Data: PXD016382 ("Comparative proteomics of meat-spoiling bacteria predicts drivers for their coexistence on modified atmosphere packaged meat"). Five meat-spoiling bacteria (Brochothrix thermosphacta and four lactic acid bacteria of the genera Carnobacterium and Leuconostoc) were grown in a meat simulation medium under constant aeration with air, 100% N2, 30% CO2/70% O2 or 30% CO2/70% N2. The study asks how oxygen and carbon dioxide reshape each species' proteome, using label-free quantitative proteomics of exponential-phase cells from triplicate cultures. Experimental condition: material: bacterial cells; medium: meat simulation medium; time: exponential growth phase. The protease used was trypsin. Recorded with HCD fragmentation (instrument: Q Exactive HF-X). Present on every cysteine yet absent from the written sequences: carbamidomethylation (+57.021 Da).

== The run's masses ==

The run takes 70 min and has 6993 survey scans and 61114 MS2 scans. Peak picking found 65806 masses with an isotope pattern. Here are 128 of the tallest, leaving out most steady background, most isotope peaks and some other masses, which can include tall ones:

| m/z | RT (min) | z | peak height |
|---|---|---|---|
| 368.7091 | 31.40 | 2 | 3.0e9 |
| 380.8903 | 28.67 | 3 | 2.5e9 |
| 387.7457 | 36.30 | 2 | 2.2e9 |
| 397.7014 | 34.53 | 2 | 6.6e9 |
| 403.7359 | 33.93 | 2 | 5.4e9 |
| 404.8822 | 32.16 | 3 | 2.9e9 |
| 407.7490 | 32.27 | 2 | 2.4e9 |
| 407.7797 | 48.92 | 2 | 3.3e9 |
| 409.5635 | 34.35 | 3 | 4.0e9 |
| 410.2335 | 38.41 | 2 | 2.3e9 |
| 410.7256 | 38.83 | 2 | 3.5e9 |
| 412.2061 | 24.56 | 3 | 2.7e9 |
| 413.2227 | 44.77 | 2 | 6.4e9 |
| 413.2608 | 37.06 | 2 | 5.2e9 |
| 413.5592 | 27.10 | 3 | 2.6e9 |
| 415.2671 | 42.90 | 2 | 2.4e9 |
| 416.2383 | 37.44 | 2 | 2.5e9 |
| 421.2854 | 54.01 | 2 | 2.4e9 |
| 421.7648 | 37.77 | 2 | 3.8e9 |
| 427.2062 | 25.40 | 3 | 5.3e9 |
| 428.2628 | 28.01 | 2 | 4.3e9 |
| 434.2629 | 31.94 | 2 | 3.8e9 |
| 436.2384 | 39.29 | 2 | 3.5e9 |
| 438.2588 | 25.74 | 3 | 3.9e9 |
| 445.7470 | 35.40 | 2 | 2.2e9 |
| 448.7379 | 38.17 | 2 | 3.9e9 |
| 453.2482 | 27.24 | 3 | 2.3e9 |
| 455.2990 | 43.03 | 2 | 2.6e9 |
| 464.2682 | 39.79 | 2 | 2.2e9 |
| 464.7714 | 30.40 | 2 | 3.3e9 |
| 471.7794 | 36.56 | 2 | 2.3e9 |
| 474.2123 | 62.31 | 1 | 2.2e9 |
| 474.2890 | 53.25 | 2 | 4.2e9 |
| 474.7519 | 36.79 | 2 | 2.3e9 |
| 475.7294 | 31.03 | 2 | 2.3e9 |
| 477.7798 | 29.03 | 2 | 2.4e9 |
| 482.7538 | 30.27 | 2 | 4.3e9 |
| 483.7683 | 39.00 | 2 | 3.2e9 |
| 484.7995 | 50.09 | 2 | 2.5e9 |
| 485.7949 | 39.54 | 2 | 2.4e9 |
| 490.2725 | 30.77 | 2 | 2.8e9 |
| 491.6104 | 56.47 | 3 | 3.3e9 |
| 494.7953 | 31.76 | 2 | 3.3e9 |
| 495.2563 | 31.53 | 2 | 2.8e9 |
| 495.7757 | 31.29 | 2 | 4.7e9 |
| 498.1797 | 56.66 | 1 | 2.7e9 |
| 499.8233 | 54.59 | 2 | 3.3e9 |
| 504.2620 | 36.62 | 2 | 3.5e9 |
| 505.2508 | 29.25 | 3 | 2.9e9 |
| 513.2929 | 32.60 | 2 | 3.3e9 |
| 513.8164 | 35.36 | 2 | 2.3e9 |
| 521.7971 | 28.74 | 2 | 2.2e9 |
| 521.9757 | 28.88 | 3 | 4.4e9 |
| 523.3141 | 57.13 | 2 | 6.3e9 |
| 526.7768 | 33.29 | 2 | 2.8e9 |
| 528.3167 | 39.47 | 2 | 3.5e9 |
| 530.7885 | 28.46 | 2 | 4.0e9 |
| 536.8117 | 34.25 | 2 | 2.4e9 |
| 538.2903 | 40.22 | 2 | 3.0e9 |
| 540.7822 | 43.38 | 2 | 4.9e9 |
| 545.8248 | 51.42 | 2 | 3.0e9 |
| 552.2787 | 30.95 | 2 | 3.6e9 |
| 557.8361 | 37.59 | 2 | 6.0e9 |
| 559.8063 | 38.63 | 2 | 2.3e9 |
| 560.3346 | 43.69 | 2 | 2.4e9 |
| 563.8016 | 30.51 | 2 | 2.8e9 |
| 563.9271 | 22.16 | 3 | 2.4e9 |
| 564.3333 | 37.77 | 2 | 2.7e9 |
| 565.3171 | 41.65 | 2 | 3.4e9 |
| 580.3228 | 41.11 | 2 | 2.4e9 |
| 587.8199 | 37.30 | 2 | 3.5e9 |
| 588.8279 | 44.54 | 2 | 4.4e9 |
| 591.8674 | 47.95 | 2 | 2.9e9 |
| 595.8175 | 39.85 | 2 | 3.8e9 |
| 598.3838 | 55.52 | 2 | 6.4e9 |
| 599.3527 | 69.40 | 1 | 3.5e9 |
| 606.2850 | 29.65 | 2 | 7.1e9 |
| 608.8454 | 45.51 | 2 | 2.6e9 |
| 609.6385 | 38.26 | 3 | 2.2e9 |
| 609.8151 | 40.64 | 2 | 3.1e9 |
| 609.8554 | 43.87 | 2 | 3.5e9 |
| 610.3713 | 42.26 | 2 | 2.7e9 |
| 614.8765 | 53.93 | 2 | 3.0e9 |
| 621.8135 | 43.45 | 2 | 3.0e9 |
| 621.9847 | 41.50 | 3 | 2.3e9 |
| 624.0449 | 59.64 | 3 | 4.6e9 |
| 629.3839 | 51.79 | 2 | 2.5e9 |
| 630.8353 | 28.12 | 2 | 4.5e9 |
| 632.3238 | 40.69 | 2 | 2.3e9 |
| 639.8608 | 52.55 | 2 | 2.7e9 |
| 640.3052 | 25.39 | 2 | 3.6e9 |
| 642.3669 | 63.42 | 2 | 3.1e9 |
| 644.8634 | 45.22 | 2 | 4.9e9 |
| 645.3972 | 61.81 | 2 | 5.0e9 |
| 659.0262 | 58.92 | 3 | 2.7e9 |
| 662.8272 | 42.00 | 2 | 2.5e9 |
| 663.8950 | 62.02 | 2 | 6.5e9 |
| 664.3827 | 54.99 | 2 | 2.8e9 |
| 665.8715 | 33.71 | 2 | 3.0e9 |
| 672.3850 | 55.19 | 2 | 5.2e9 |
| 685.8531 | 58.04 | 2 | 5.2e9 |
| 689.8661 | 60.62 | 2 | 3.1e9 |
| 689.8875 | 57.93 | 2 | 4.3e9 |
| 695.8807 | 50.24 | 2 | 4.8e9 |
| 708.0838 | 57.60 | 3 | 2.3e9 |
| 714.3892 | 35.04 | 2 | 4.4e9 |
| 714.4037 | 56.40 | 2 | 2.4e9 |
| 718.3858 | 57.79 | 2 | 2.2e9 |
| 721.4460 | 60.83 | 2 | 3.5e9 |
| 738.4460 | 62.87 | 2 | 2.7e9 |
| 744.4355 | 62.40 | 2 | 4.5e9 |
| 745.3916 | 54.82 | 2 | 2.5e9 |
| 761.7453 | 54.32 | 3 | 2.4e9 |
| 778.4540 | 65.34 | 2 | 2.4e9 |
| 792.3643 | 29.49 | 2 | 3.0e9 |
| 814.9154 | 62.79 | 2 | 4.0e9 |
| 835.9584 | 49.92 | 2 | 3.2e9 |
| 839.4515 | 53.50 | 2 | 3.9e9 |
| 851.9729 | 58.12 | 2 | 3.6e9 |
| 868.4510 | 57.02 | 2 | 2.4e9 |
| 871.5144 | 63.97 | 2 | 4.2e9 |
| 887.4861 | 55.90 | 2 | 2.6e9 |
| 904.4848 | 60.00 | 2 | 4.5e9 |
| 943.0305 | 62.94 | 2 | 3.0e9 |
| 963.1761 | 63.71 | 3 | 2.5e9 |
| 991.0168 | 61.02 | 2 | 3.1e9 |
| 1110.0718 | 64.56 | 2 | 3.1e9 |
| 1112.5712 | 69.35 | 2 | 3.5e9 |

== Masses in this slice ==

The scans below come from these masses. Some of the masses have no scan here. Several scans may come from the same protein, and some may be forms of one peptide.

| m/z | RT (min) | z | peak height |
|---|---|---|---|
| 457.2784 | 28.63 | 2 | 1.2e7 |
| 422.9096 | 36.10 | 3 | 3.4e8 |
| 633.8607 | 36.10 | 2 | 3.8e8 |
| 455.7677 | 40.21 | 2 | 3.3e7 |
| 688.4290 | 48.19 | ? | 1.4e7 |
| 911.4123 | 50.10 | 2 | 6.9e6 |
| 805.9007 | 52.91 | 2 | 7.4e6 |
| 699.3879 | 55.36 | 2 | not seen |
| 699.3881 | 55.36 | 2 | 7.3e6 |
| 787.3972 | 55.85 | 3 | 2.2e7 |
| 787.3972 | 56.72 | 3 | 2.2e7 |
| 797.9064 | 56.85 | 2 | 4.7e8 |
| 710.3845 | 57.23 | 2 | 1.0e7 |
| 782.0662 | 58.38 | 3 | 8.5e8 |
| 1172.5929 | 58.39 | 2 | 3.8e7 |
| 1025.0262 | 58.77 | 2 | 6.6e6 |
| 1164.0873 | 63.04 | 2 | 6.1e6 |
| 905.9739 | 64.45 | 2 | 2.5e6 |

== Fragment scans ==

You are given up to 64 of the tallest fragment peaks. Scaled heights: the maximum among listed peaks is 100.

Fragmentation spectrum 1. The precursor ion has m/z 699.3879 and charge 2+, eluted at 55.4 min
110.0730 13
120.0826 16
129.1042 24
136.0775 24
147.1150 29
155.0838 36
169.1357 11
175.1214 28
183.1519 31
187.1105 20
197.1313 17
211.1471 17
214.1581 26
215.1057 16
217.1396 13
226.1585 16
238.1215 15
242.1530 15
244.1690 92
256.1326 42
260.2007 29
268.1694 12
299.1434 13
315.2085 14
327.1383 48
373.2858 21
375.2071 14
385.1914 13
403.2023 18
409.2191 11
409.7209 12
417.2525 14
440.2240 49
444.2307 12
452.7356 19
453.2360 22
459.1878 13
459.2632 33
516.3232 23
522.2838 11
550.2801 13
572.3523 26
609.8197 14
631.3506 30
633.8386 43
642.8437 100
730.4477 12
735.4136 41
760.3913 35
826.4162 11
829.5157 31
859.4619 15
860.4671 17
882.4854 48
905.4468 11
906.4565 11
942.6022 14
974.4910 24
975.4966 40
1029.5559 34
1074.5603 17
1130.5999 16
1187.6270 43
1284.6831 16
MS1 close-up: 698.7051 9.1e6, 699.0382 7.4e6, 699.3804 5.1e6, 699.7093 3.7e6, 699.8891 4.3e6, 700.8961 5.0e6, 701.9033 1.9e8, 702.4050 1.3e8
Top hit: IPGTFFYIGSAPK, probability 0.99
Fragment assignments: 120.08 imm. F, 129.10 y1-H2O+, 136.08 imm. Y, 147.12 y1+, 183.15 a2+, 211.15 b2+, 226.16 y2-H2O+, 238.12 int PGT-H2O, 244.17 y2+, 256.13 int PGT, 268.17 b3+, 315.21 y3+, 403.20 int PGTF, 459.26 y5+, 572.35 y6+, 633.84 y12-H2O++, 642.84 y12++, 735.41 y7+, 882.49 y8+, 1029.56 y9+, 1130.60 y10+, 1187.63 y11+, 1284.68 y12+

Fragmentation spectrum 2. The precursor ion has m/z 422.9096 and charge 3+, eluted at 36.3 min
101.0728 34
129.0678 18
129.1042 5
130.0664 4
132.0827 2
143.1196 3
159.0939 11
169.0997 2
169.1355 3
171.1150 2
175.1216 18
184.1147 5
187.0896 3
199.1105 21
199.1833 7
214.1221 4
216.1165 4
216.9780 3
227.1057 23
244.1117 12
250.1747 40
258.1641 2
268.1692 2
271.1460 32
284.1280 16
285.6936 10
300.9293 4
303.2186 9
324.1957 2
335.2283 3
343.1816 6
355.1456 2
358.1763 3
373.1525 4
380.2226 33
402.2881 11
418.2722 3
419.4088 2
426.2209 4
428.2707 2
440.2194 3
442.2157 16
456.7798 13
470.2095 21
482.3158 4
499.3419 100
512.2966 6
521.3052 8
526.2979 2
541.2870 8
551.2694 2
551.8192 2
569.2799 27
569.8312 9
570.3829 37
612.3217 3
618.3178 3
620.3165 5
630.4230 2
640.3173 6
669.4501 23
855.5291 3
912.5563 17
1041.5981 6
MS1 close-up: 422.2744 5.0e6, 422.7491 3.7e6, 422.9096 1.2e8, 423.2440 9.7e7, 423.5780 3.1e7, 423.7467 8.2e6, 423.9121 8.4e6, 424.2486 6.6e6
Top hit: GAPEGWVAPVKR, probability 0.99
Fragment assignments: 101.07 a2+, 129.07 b2+, 143.12 int VA-CO, 159.09 imm. W, 169.10 int AP, 171.12 int VA, 175.12 y1+, 199.11 int PE-CO, 216.12 int GW-CO, 227.11 int PE, 244.11 int GW, 250.17 y4++, 268.17 int VAP, 284.13 int PEG, 285.69 y5++, 303.22 y2+, 335.23 y6++, 343.18 int GWV, 380.22 y10+++, 402.29 y3+, 428.27 y7++, 456.78 y8++, 470.21 int PEGW, 482.32 y4-NH3+, 499.34 y4+, 512.30 y9-H2O++, 521.31 y9++, 569.28 int PEGWV, 569.83 y10++, 570.38 y5+, 640.32 int PEGWVA, 669.45 y6+, 855.53 y7+, 912.56 y8+, 1041.60 y9+

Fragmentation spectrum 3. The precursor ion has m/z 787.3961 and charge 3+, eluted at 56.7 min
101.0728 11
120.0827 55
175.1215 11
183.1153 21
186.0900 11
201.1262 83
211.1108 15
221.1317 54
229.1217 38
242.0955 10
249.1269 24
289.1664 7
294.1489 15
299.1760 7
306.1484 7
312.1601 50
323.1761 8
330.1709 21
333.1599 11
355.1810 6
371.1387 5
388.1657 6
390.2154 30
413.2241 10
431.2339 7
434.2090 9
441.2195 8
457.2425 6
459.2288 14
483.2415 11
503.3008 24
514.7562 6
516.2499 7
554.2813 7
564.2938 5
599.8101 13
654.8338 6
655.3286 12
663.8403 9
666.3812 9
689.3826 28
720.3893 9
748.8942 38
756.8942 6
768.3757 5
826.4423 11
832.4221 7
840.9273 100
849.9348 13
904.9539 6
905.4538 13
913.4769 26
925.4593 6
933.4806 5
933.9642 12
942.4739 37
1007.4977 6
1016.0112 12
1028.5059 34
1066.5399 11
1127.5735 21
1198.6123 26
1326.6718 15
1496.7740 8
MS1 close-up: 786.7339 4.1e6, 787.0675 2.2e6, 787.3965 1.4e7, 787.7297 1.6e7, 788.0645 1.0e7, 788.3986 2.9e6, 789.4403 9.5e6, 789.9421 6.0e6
Top hit: EVTFGQW[Oxidation]GLQAVDSHWITNR, probability 0.90
Fragment assignments: 101.07 imm. Q, 120.08 imm. F, 175.12 y1+, 186.09 int GQ, 201.13 a2+, 211.11 b2-H2O+, 221.13 int TF-CO, 229.12 b2+, 249.13 int TF, 289.17 y2+, 299.18 int GLQ, 306.15 int TFG, 312.16 b3-H2O+, 330.17 b3+, 333.16 int FGQ, 388.17 int GQW[Oxidation], 390.22 y3+, 434.21 int TFGQ, 457.24 y7++, 459.23 b4-H2O+, 503.30 y4+, 514.76 y8++, 516.25 b5-H2O+, 564.29 y9++, 599.81 y10++, 654.83 y11-H2O++, 655.33 y11-NH3++, 663.84 y11++, 689.38 y5+, 720.39 y12++, 748.89 y13++, 826.44 y6+, 840.93 y14-H2O++, 849.93 y14++, 904.95 y15-H2O++, 905.45 y15-NH3++, 913.48 y7+, 933.96 y16-NH3++, 942.47 y16++, 1007.50 y17-NH3++, 1016.01 y17++, 1028.51 y8+, 1066.54 y18++, 1127.57 y9+, 1198.61 y10+, 1326.67 y11+, 1496.77 y13+

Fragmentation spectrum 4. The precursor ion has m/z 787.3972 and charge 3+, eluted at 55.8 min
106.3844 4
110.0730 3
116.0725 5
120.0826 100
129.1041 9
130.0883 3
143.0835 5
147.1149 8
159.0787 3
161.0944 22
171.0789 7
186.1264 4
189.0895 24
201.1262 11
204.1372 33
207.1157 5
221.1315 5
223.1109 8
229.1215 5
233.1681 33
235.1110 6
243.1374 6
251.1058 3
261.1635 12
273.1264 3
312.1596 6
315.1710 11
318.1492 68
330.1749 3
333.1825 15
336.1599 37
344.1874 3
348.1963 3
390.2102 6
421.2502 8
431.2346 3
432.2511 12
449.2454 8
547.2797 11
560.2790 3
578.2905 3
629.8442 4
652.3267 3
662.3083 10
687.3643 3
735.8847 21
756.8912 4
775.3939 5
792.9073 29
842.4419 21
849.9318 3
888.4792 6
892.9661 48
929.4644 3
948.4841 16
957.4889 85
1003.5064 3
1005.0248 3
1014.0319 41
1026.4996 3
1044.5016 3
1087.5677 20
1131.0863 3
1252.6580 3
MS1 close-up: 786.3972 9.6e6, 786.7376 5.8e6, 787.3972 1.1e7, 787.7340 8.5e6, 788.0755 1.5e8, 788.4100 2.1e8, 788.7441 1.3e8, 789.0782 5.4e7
Top hit: EVTFGQWGLQAVDSHW[Oxidation]ITNR, probability 0.35; or KNSYCLEQDIRFTCIVEGK, probability 0.15
Different peptides fit this precursor.
Fragment assignments (top candidate): 110.07 imm. H, 120.08 imm. F, 201.13 a2+, 229.12 b2+, 312.16 b3-H2O+, 330.17 b3+, 344.19 y5-H2O++, 348.20 int VTF, 390.21 y3+, 662.31 b6+, 687.36 y5-H2O+, 756.89 y13++, 842.44 y6+, 849.93 y14++, 929.46 y7+, 1026.50 y8-H2O+, 1044.50 y8+

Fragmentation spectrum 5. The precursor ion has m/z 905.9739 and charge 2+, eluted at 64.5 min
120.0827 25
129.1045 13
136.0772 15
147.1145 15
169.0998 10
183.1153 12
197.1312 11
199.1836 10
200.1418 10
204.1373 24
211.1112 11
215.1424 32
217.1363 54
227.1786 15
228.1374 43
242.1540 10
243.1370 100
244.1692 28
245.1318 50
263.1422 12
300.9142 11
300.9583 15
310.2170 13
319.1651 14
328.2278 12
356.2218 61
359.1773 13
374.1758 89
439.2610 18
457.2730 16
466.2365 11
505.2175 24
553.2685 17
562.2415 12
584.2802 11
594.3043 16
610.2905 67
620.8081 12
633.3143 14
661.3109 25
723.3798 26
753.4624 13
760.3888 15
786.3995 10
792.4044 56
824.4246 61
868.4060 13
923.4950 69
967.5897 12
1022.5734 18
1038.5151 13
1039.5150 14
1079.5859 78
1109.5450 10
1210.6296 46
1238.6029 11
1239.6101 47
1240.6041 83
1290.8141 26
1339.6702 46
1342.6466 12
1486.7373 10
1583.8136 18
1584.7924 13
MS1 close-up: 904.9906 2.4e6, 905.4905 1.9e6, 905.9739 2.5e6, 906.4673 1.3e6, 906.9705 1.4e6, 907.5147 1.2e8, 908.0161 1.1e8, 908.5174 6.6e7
Top hit: LNPFEMGVVTIGSFDGK, probability 0.90
Fragment assignments: 120.08 imm. F, 129.10 y1-H2O+, 147.11 y1+, 200.14 a2+, 204.14 y2+, 211.11 b2-NH3+, 228.14 b2+, 319.17 y3+, 359.18 int NPF, 374.18 int PFE, 466.24 y4+, 505.22 int PFEM, 553.27 y5+, 562.24 int PFEMG, 584.28 b5-NH3+, 610.29 y6+, 661.31 int PFEMGV, 723.38 y7+, 792.40 y15++, 824.42 y8+, 923.50 y9+, 1022.57 y10+, 1079.59 y11+, 1210.63 y12+, 1339.67 y13+, 1486.74 y14+

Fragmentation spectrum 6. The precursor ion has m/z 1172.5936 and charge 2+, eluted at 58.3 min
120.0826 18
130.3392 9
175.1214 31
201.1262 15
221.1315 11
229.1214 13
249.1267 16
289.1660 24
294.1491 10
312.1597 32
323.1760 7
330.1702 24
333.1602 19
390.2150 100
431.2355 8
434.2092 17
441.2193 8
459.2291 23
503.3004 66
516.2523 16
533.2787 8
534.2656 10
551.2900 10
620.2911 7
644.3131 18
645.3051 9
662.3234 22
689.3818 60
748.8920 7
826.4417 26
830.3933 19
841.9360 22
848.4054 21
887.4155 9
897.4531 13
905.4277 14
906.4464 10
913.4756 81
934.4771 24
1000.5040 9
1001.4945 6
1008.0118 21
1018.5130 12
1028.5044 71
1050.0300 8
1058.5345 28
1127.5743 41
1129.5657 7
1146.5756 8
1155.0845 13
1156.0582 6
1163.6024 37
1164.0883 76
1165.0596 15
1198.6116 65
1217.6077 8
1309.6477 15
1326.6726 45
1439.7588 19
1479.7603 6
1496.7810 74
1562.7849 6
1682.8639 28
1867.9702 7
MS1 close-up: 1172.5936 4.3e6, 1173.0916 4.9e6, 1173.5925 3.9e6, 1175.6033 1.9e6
Compared with scan 3, the neutral mass is about 15.99 Da lighter. Shared peaks include scan 3's y6+, y7+, y8+, y9+, y10+, y11+, y13+ and y13++. Moved by the same mass, divided by the ion's charge: scan 3's y14++ to 841.94, y16++ to 934.48, y17++ to 1008.01, y18++ to 1058.53.
Top hit: EVTFGQWGLQAVDSHWITNR, probability 0.99
Fragment assignments: 120.08 imm. F, 175.12 y1+, 201.13 a2+, 221.13 int TF-CO, 229.12 b2+, 249.13 int TF, 289.17 y2+, 312.16 b3-H2O+, 330.17 b3+, 333.16 int FGQ, 390.22 y3+, 434.21 int TFGQ, 459.23 b4-H2O+, 503.30 y4+, 516.25 b5-H2O+, 534.27 b5+, 644.31 b6-H2O+, 662.32 b6+, 689.38 y5+, 748.89 y13++, 826.44 y6+, 830.39 b7-H2O+, 841.94 y14++, 848.41 b7+, 887.42 b8-H2O+, 897.45 y15-NH3++, 905.43 b8+, 913.48 y7+, 934.48 y16++, 1000.50 b9-H2O+, 1001.49 b9-NH3+, 1008.01 y17++, 1018.51 b9+, 1028.50 y8+, 1050.03 y18-NH3++, 1058.53 y18++, 1127.57 y9+, 1146.58 b10+, 1164.09 parent-NH3++, 1198.61 y10+, 1217.61 b11+, 1309.65 y11-NH3+, 1326.67 y11+, 1439.76 y12+, 1479.76 y13-NH3+, 1496.78 y13+, 1682.86 y14+

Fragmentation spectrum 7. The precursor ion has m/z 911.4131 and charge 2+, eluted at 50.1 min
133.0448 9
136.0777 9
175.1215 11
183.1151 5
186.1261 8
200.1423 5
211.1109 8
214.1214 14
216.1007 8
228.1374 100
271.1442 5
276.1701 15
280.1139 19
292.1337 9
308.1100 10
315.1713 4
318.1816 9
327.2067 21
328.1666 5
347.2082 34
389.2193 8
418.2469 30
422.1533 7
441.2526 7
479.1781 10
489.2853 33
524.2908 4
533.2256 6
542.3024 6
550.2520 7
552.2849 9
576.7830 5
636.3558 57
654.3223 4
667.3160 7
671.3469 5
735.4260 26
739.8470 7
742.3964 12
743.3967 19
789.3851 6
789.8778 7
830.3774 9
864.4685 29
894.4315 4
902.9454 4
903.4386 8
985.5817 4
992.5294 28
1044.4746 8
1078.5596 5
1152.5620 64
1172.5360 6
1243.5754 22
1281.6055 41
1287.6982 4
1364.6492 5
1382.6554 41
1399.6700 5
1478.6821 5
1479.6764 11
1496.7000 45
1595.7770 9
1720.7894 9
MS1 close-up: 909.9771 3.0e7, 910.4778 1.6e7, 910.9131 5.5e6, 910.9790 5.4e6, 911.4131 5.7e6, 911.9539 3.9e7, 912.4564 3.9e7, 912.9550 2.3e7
Top hit: no peptide assigned

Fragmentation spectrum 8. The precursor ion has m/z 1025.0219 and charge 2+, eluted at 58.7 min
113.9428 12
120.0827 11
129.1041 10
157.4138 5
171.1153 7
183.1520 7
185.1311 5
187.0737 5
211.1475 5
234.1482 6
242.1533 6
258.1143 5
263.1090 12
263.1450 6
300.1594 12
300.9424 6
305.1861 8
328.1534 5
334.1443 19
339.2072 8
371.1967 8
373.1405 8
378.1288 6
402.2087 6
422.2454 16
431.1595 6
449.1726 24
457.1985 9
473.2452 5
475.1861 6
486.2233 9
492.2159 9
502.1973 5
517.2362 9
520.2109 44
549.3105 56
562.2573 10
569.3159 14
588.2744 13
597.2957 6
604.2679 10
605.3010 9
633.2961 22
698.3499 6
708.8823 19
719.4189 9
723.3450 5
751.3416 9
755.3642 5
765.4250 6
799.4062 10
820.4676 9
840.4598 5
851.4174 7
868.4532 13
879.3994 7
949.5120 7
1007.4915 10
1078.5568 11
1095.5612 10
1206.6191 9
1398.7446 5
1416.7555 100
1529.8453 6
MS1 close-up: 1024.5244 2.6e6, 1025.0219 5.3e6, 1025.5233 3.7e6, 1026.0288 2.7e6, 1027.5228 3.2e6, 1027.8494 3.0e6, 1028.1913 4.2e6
Top hit: ADFDALPIQEETGLPFASK, probability 0.90
Fragment assignments: 120.08 imm. F, 129.10 y1-H2O+, 171.12 int GL, 183.15 int LP-CO, 185.13 int AL, 187.07 b2+, 211.15 int LP, 234.15 y2+, 242.15 int IQ, 258.11 int QE, 300.16 int DAL, 305.19 y3+, 334.14 b3+, 339.21 int PIQ, 371.20 int IQE, 431.16 b4-H2O+, 449.17 b4+, 492.22 a5+, 502.20 b5-H2O+, 520.21 b5+, 549.31 y5+, 597.30 int PIQEE, 605.30 a6+, 633.30 b6+, 698.35 int PIQEET, 708.88 y13++, 719.42 y7+, 765.43 y14++, 820.47 y8+, 949.51 y9+, 1078.56 y10+, 1206.62 y11+, 1398.74 y13-H2O+, 1416.76 y13+, 1529.85 y14+

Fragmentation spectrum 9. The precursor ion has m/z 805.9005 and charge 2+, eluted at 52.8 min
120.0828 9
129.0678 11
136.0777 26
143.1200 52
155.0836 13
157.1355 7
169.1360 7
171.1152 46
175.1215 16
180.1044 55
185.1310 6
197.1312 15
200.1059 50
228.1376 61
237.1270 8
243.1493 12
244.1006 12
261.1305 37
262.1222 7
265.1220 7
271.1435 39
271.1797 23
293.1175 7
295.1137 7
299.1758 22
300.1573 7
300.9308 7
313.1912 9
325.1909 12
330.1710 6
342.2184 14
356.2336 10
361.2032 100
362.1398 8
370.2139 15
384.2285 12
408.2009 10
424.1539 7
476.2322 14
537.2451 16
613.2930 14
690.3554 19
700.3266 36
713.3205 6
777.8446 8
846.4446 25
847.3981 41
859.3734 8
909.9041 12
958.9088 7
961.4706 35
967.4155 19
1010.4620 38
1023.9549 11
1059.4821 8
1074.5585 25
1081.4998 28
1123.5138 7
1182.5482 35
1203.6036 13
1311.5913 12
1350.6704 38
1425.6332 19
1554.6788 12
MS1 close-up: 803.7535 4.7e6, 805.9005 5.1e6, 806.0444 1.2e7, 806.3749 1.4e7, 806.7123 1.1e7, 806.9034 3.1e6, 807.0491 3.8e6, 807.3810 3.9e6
Top hit: IM[Oxidation]FEIDGVSEEVAR, probability 0.99
Fragment assignments: 120.08 imm. F, 175.12 y1+, 197.13 b2-CH4SO+, 261.13 b2+, 408.20 b3+, 537.25 b4+, 690.36 y6+, 846.44 y8+, 961.47 y9+, 1074.56 y10+, 1203.60 y11+, 1350.67 y12+

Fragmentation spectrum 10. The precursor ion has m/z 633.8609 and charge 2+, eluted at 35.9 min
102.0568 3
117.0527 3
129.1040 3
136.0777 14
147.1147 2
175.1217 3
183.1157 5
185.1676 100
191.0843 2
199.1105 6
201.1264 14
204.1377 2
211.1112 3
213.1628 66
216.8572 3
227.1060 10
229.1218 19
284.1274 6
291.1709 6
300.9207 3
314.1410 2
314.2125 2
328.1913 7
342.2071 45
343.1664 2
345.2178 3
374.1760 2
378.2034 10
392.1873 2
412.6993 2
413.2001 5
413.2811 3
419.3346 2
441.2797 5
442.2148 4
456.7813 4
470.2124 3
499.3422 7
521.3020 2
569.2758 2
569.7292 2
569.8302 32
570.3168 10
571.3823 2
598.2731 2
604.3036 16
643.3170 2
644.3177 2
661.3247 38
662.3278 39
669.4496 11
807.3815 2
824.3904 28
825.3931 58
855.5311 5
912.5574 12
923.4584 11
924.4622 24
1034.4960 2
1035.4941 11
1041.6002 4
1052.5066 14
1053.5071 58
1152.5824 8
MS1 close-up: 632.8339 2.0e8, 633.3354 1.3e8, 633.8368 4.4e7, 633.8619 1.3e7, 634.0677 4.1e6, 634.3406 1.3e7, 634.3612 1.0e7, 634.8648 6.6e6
Same neutral mass as scan 2, in a different charge state and at about the same time. The peaks in common include that scan's y4+, y6+, y7+, y8+, y8++, y9+, y9++ and y10++.
Top hit: GAPEGWVAPVKR, probability 0.90
Fragment assignments: 102.06 imm. E, 175.12 y1+, 456.78 y8++, 499.34 y4+, 521.30 y9++, 569.83 y10++, 598.27 b6+, 669.45 y6+, 855.53 y7+, 912.56 y8+, 1041.60 y9+
Another precursor seems to contribute: IVEVYGPESSGK [z=2] - 147.11 y1+, 204.14 y2+, 213.16 b2+, 291.17 y3+, 342.21 b3+, 378.20 y4+, 441.28 b4+, 604.30 y6+, 661.32 y7+, 824.39 y8+, 923.46 y9+, 1052.51 y10+

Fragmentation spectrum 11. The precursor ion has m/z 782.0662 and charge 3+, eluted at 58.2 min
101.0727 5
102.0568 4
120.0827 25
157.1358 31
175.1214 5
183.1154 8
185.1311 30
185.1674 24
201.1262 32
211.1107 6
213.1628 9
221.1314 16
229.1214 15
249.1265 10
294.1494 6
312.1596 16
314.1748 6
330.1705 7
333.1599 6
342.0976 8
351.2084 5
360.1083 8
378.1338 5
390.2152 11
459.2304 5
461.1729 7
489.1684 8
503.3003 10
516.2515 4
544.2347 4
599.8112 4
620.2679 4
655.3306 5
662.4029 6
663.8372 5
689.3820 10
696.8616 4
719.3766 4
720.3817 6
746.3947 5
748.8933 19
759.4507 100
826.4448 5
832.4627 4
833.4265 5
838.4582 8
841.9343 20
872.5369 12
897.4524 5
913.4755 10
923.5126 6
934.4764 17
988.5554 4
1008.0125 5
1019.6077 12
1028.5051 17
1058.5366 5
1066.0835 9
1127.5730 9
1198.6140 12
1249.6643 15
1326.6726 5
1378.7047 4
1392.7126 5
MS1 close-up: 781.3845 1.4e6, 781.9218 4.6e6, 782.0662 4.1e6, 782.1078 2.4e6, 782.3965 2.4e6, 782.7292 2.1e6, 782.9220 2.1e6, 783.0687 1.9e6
The same neutral mass as scan 6, at another charge and at about the same time. Shared peaks include that scan's y9+, y10+, y11+, y13++, y14++, y16++, y17++ and y18++.
Top hit: EVTFGQWGLQAVDSHWITNR, probability 0.99
Fragment assignments: 101.07 imm. Q, 102.06 a1+, 120.08 imm. F, 175.12 y1+, 201.13 a2+, 211.11 b2-H2O+, 221.13 int TF-CO, 229.12 b2+, 249.13 int TF, 312.16 b3-H2O+, 330.17 b3+, 333.16 int FGQ, 390.22 y3+, 459.23 b4-H2O+, 503.30 y4+, 516.25 b5-H2O+, 599.81 y10++, 655.33 y11-NH3++, 663.84 y11++, 689.38 y5+, 720.38 y12++, 748.89 y13++, 826.44 y6+, 833.43 y14-NH3++, 841.93 y14++, 897.45 y15-NH3++, 913.48 y7+, 934.48 y16++, 1008.01 y17++, 1028.51 y8+, 1058.54 y18++, 1127.57 y9+, 1198.61 y10+, 1326.67 y11+

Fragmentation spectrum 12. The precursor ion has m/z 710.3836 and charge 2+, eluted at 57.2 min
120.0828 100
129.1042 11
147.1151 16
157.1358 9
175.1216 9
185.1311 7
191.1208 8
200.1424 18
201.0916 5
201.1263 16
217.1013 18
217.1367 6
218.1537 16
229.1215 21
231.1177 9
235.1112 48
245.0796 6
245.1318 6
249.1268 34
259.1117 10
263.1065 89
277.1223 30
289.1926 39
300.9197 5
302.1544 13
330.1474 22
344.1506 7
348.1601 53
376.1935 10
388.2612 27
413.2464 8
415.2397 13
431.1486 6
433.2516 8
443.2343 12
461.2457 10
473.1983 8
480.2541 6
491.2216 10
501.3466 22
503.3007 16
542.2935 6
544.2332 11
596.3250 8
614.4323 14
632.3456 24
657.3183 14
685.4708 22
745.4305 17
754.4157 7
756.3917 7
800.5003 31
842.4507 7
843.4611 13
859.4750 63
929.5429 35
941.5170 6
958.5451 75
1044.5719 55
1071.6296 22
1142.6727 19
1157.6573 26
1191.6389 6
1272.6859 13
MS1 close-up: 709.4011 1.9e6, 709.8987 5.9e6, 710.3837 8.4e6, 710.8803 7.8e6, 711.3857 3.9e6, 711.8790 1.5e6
Top hit: FDLDEDALLVAAK, probability 0.99
Fragment assignments: 120.08 imm. F, 129.10 y1-H2O+, 147.12 y1+, 157.14 int AL-CO, 185.13 int AL, 200.14 y2-H2O+, 201.13 y2-NH3+, 218.15 y2+, 229.12 int DL, 235.11 a2+, 245.08 int DE, 263.11 b2+, 289.19 y3+, 344.15 int DLD, 376.19 b3+, 388.26 y4+, 413.25 int DALL, 431.15 int DEDA, 473.20 int DLDE, 491.22 b4+, 501.35 y5+, 614.43 y6+, 685.47 y7+, 800.50 y8+, 929.54 y9+, 1044.57 y10+, 1157.66 y11+, 1272.69 y12+
Another precursor seems to contribute: EFAIVNLETLNR [z=2] - 175.12 y1+, 277.12 b2+, 348.16 b3+, 461.25 b4+, 503.30 y4+, 632.35 y5+, 745.43 y6+, 859.48 y7+, 958.55 y8+, 1071.63 y9+, 1142.67 y10+

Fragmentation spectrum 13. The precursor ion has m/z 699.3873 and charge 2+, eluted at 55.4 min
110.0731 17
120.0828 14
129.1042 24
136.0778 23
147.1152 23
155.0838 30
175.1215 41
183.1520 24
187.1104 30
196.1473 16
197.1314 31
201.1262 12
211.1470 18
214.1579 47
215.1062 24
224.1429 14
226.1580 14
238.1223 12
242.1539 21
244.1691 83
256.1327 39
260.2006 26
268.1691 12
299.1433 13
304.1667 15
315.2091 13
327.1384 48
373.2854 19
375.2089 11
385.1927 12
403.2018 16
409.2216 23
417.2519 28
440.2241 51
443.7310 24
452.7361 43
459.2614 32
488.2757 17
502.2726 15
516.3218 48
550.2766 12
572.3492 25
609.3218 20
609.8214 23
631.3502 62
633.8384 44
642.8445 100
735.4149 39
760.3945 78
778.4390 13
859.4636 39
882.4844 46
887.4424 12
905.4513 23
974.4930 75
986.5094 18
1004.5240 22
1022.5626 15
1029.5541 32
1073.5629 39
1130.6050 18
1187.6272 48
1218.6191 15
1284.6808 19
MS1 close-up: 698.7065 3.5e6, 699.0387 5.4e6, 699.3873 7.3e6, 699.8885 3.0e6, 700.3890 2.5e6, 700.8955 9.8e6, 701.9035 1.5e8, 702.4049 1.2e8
The same precursor as scan 1 and at about the same time. Recurring here: that scan's y6+, y7+, y8+, y9+, y10+, y11+, y12+ and y12++.
Top hit: IPGTFFYIGSAPK, probability 0.99
Fragment assignments: 120.08 imm. F, 129.10 y1-H2O+, 136.08 imm. Y, 147.12 y1+, 183.15 a2+, 211.15 b2+, 226.16 y2-H2O+, 238.12 int PGT-H2O, 244.17 y2+, 256.13 int PGT, 268.17 b3+, 315.21 y3+, 403.20 int PGTF, 459.26 y5+, 550.28 int PGTFF, 572.35 y6+, 633.84 y12-H2O++, 642.84 y12++, 735.41 y7+, 882.48 y8+, 1029.55 y9+, 1130.61 y10+, 1187.63 y11+, 1284.68 y12+

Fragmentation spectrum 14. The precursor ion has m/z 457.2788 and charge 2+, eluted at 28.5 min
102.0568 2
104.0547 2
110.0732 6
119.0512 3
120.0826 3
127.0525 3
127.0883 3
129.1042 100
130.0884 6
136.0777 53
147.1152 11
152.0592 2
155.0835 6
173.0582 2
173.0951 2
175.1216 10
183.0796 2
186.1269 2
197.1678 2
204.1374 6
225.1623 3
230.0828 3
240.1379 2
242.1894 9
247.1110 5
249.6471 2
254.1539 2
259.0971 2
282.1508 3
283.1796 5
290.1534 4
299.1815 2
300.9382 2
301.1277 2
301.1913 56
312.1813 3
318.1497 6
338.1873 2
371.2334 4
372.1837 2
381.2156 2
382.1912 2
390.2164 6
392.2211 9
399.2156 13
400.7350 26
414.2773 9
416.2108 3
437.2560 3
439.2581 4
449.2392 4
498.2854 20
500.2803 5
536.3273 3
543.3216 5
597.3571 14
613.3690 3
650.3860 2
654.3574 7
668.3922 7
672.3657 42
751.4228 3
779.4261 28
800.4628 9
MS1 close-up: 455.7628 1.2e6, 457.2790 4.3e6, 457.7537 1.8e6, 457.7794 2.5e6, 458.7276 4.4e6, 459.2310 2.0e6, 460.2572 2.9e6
Top hit: LKEELPGK, probability 0.99
Fragment assignments: 102.06 imm. E, 129.10 y1-H2O+, 130.09 y1-NH3+, 147.12 y1+, 186.13 y2-H2O+, 204.14 y2+, 225.16 b2-NH3+, 242.19 b2+, 283.18 y3-H2O+, 301.19 y3+, 371.23 b3+, 372.18 int EEL, 392.22 y7-NH3++, 400.74 y7++, 414.28 y4+, 500.28 b4+, 543.32 y5+, 613.37 b5+, 654.36 y6-H2O+, 672.37 y6+, 800.46 y7+

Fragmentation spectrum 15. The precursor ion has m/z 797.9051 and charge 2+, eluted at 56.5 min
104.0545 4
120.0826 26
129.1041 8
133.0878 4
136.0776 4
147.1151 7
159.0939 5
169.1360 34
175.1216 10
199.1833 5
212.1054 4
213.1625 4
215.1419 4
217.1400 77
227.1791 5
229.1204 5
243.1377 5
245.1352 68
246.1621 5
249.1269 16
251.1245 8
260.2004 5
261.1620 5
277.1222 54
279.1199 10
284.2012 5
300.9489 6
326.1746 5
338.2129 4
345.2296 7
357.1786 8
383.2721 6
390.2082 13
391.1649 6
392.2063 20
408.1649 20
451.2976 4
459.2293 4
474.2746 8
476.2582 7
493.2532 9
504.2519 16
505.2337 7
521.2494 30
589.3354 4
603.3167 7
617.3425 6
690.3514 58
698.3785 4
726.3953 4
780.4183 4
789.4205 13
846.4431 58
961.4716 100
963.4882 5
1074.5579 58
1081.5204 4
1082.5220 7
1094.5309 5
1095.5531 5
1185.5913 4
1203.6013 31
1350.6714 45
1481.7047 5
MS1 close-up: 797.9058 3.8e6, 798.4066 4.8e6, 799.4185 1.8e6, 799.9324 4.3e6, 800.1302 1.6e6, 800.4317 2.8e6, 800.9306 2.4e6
Relative to scan 9, the neutral mass is about 15.99 Da lighter. Recurring here: that scan's y1+, y6+, y8+, y9+, y10+, y11+ and y12+. Moved by the same mass: scan 9's b2+ to 245.14, b3+ to 392.21, b4+ to 521.25.
Top hit: IMFEIDGVSEEVAR, probability 0.99
Fragment assignments: 104.05 imm. M, 120.08 imm. F, 175.12 y1+, 215.14 int EI-CO, 217.14 a2+, 229.12 int ID, 243.14 int EI, 245.14 b2+, 246.16 y2+, 249.13 int FE-CO, 251.12 int MF-CO, 277.12 int FE, 279.12 int MF, 345.23 y3+, 390.21 int FEI, 392.21 b3+, 408.16 int MFE, 474.27 y4+, 493.25 a4+, 505.23 int FEID, 521.25 b4+, 603.32 y5+, 690.35 y6+, 789.42 y7+, 846.44 y8+, 961.47 y9+, 1074.56 y10+, 1185.59 y11-H2O+, 1203.60 y11+, 1350.67 y12+, 1481.70 y13+

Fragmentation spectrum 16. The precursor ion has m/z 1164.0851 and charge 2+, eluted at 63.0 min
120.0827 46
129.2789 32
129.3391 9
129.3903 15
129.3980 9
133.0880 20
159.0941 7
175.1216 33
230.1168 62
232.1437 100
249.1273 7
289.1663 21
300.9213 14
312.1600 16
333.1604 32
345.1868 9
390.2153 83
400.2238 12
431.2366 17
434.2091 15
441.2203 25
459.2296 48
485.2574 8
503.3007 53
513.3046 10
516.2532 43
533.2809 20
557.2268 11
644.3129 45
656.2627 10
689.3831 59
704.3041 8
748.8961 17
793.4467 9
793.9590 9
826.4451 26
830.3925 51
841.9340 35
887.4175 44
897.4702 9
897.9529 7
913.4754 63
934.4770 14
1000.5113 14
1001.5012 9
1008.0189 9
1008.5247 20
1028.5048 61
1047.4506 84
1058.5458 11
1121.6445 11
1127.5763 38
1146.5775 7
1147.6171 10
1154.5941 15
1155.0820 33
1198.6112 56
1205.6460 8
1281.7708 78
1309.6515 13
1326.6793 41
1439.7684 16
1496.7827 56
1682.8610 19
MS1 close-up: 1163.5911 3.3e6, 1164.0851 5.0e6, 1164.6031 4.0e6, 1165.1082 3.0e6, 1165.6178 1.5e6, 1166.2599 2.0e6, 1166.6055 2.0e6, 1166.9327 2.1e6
Against scan 6, this peptide measures about 17.02 Da lighter. The peaks in common include that scan's y9+, y10+, y11+, y12+, y13+, y13++, y14+ and y14++.
Top hit: EVTFGQ[Ammonia-loss]WGLQAVDSHWITNR, probability 0.75
Fragment assignments: 120.08 imm. F, 159.09 imm. W, 175.12 y1+, 249.13 int TF, 289.17 y2+, 312.16 b3-H2O+, 390.22 y3+, 459.23 b4-H2O+, 485.26 int WGLQ, 503.30 y4+, 516.25 b5-H2O+, 689.38 y5+, 748.90 y13++, 826.45 y6+, 841.93 y14++, 913.48 y7+, 1028.50 y8+, 1127.58 y9+, 1155.08 parent-H2O++, 1198.61 y10+, 1309.65 y11-NH3+, 1326.68 y11+, 1439.77 y12+, 1496.78 y13+, 1682.86 y14+

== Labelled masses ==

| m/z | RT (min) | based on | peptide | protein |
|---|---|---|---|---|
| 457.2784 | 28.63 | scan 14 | LKEELPGK | Amidohydrolase (A0A5F0MHC0) |
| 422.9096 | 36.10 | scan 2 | GAPEGWVAPVKR | rplP |
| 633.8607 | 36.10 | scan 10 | GAPEGWVAPVKR | rplP |
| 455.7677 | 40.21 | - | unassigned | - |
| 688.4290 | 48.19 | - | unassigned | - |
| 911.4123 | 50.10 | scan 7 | unassigned | - |
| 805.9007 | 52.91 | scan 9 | IM[Oxidation]FEIDGVSEEVAR | rplP |
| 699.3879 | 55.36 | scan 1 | IPGTFFYIGSAPK | Amidohydrolase (A0A5F0MHC0) |
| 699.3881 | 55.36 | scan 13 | IPGTFFYIGSAPK | Amidohydrolase (A0A5F0MHC0) |
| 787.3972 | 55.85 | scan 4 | EVTFGQWGLQAVDSHW[Oxidation]ITNR (only a guess) | rplP, if the peptide is right |
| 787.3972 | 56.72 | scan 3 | EVTFGQW[Oxidation]GLQAVDSHWITNR | rplP |
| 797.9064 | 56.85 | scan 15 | IMFEIDGVSEEVAR | rplP |
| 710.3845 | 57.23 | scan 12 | FDLDEDALLVAAK | Amidohydrolase (A0A5F0MHC0) |
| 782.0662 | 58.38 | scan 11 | EVTFGQWGLQAVDSHWITNR | rplP |
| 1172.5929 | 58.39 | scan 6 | EVTFGQWGLQAVDSHWITNR | rplP |
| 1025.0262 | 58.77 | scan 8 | ADFDALPIQEETGLPFASK | Amidohydrolase (A0A5F0MHC0) |
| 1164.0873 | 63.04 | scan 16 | EVTFGQ[Ammonia-loss]WGLQAVDSHWITNR (uncertain) | rplP, if the peptide is right |
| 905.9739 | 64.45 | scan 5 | LNPFEMGVVTIGSFDGK | Amidohydrolase (A0A5F0MHC0) |

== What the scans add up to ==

- Scans 1, 5, 8, 12, 13 and 14: 5 peptides of Amidohydrolase (CKN69_03310, A0A5F0MHC0). These scans cover residues 73-91, 118-125, 223-239, 340-352 and 365-377 of its 390 residues.
- Scans 2, 3, 6, 9, 10, 11 and 15: 3 peptides of Large ribosomal subunit protein uL16 (rplP, A0A2R7ZTQ1). These scans cover residues 26-45, 88-99 and 102-115 of its 144 residues. Scans 4 and 16 may belong here too.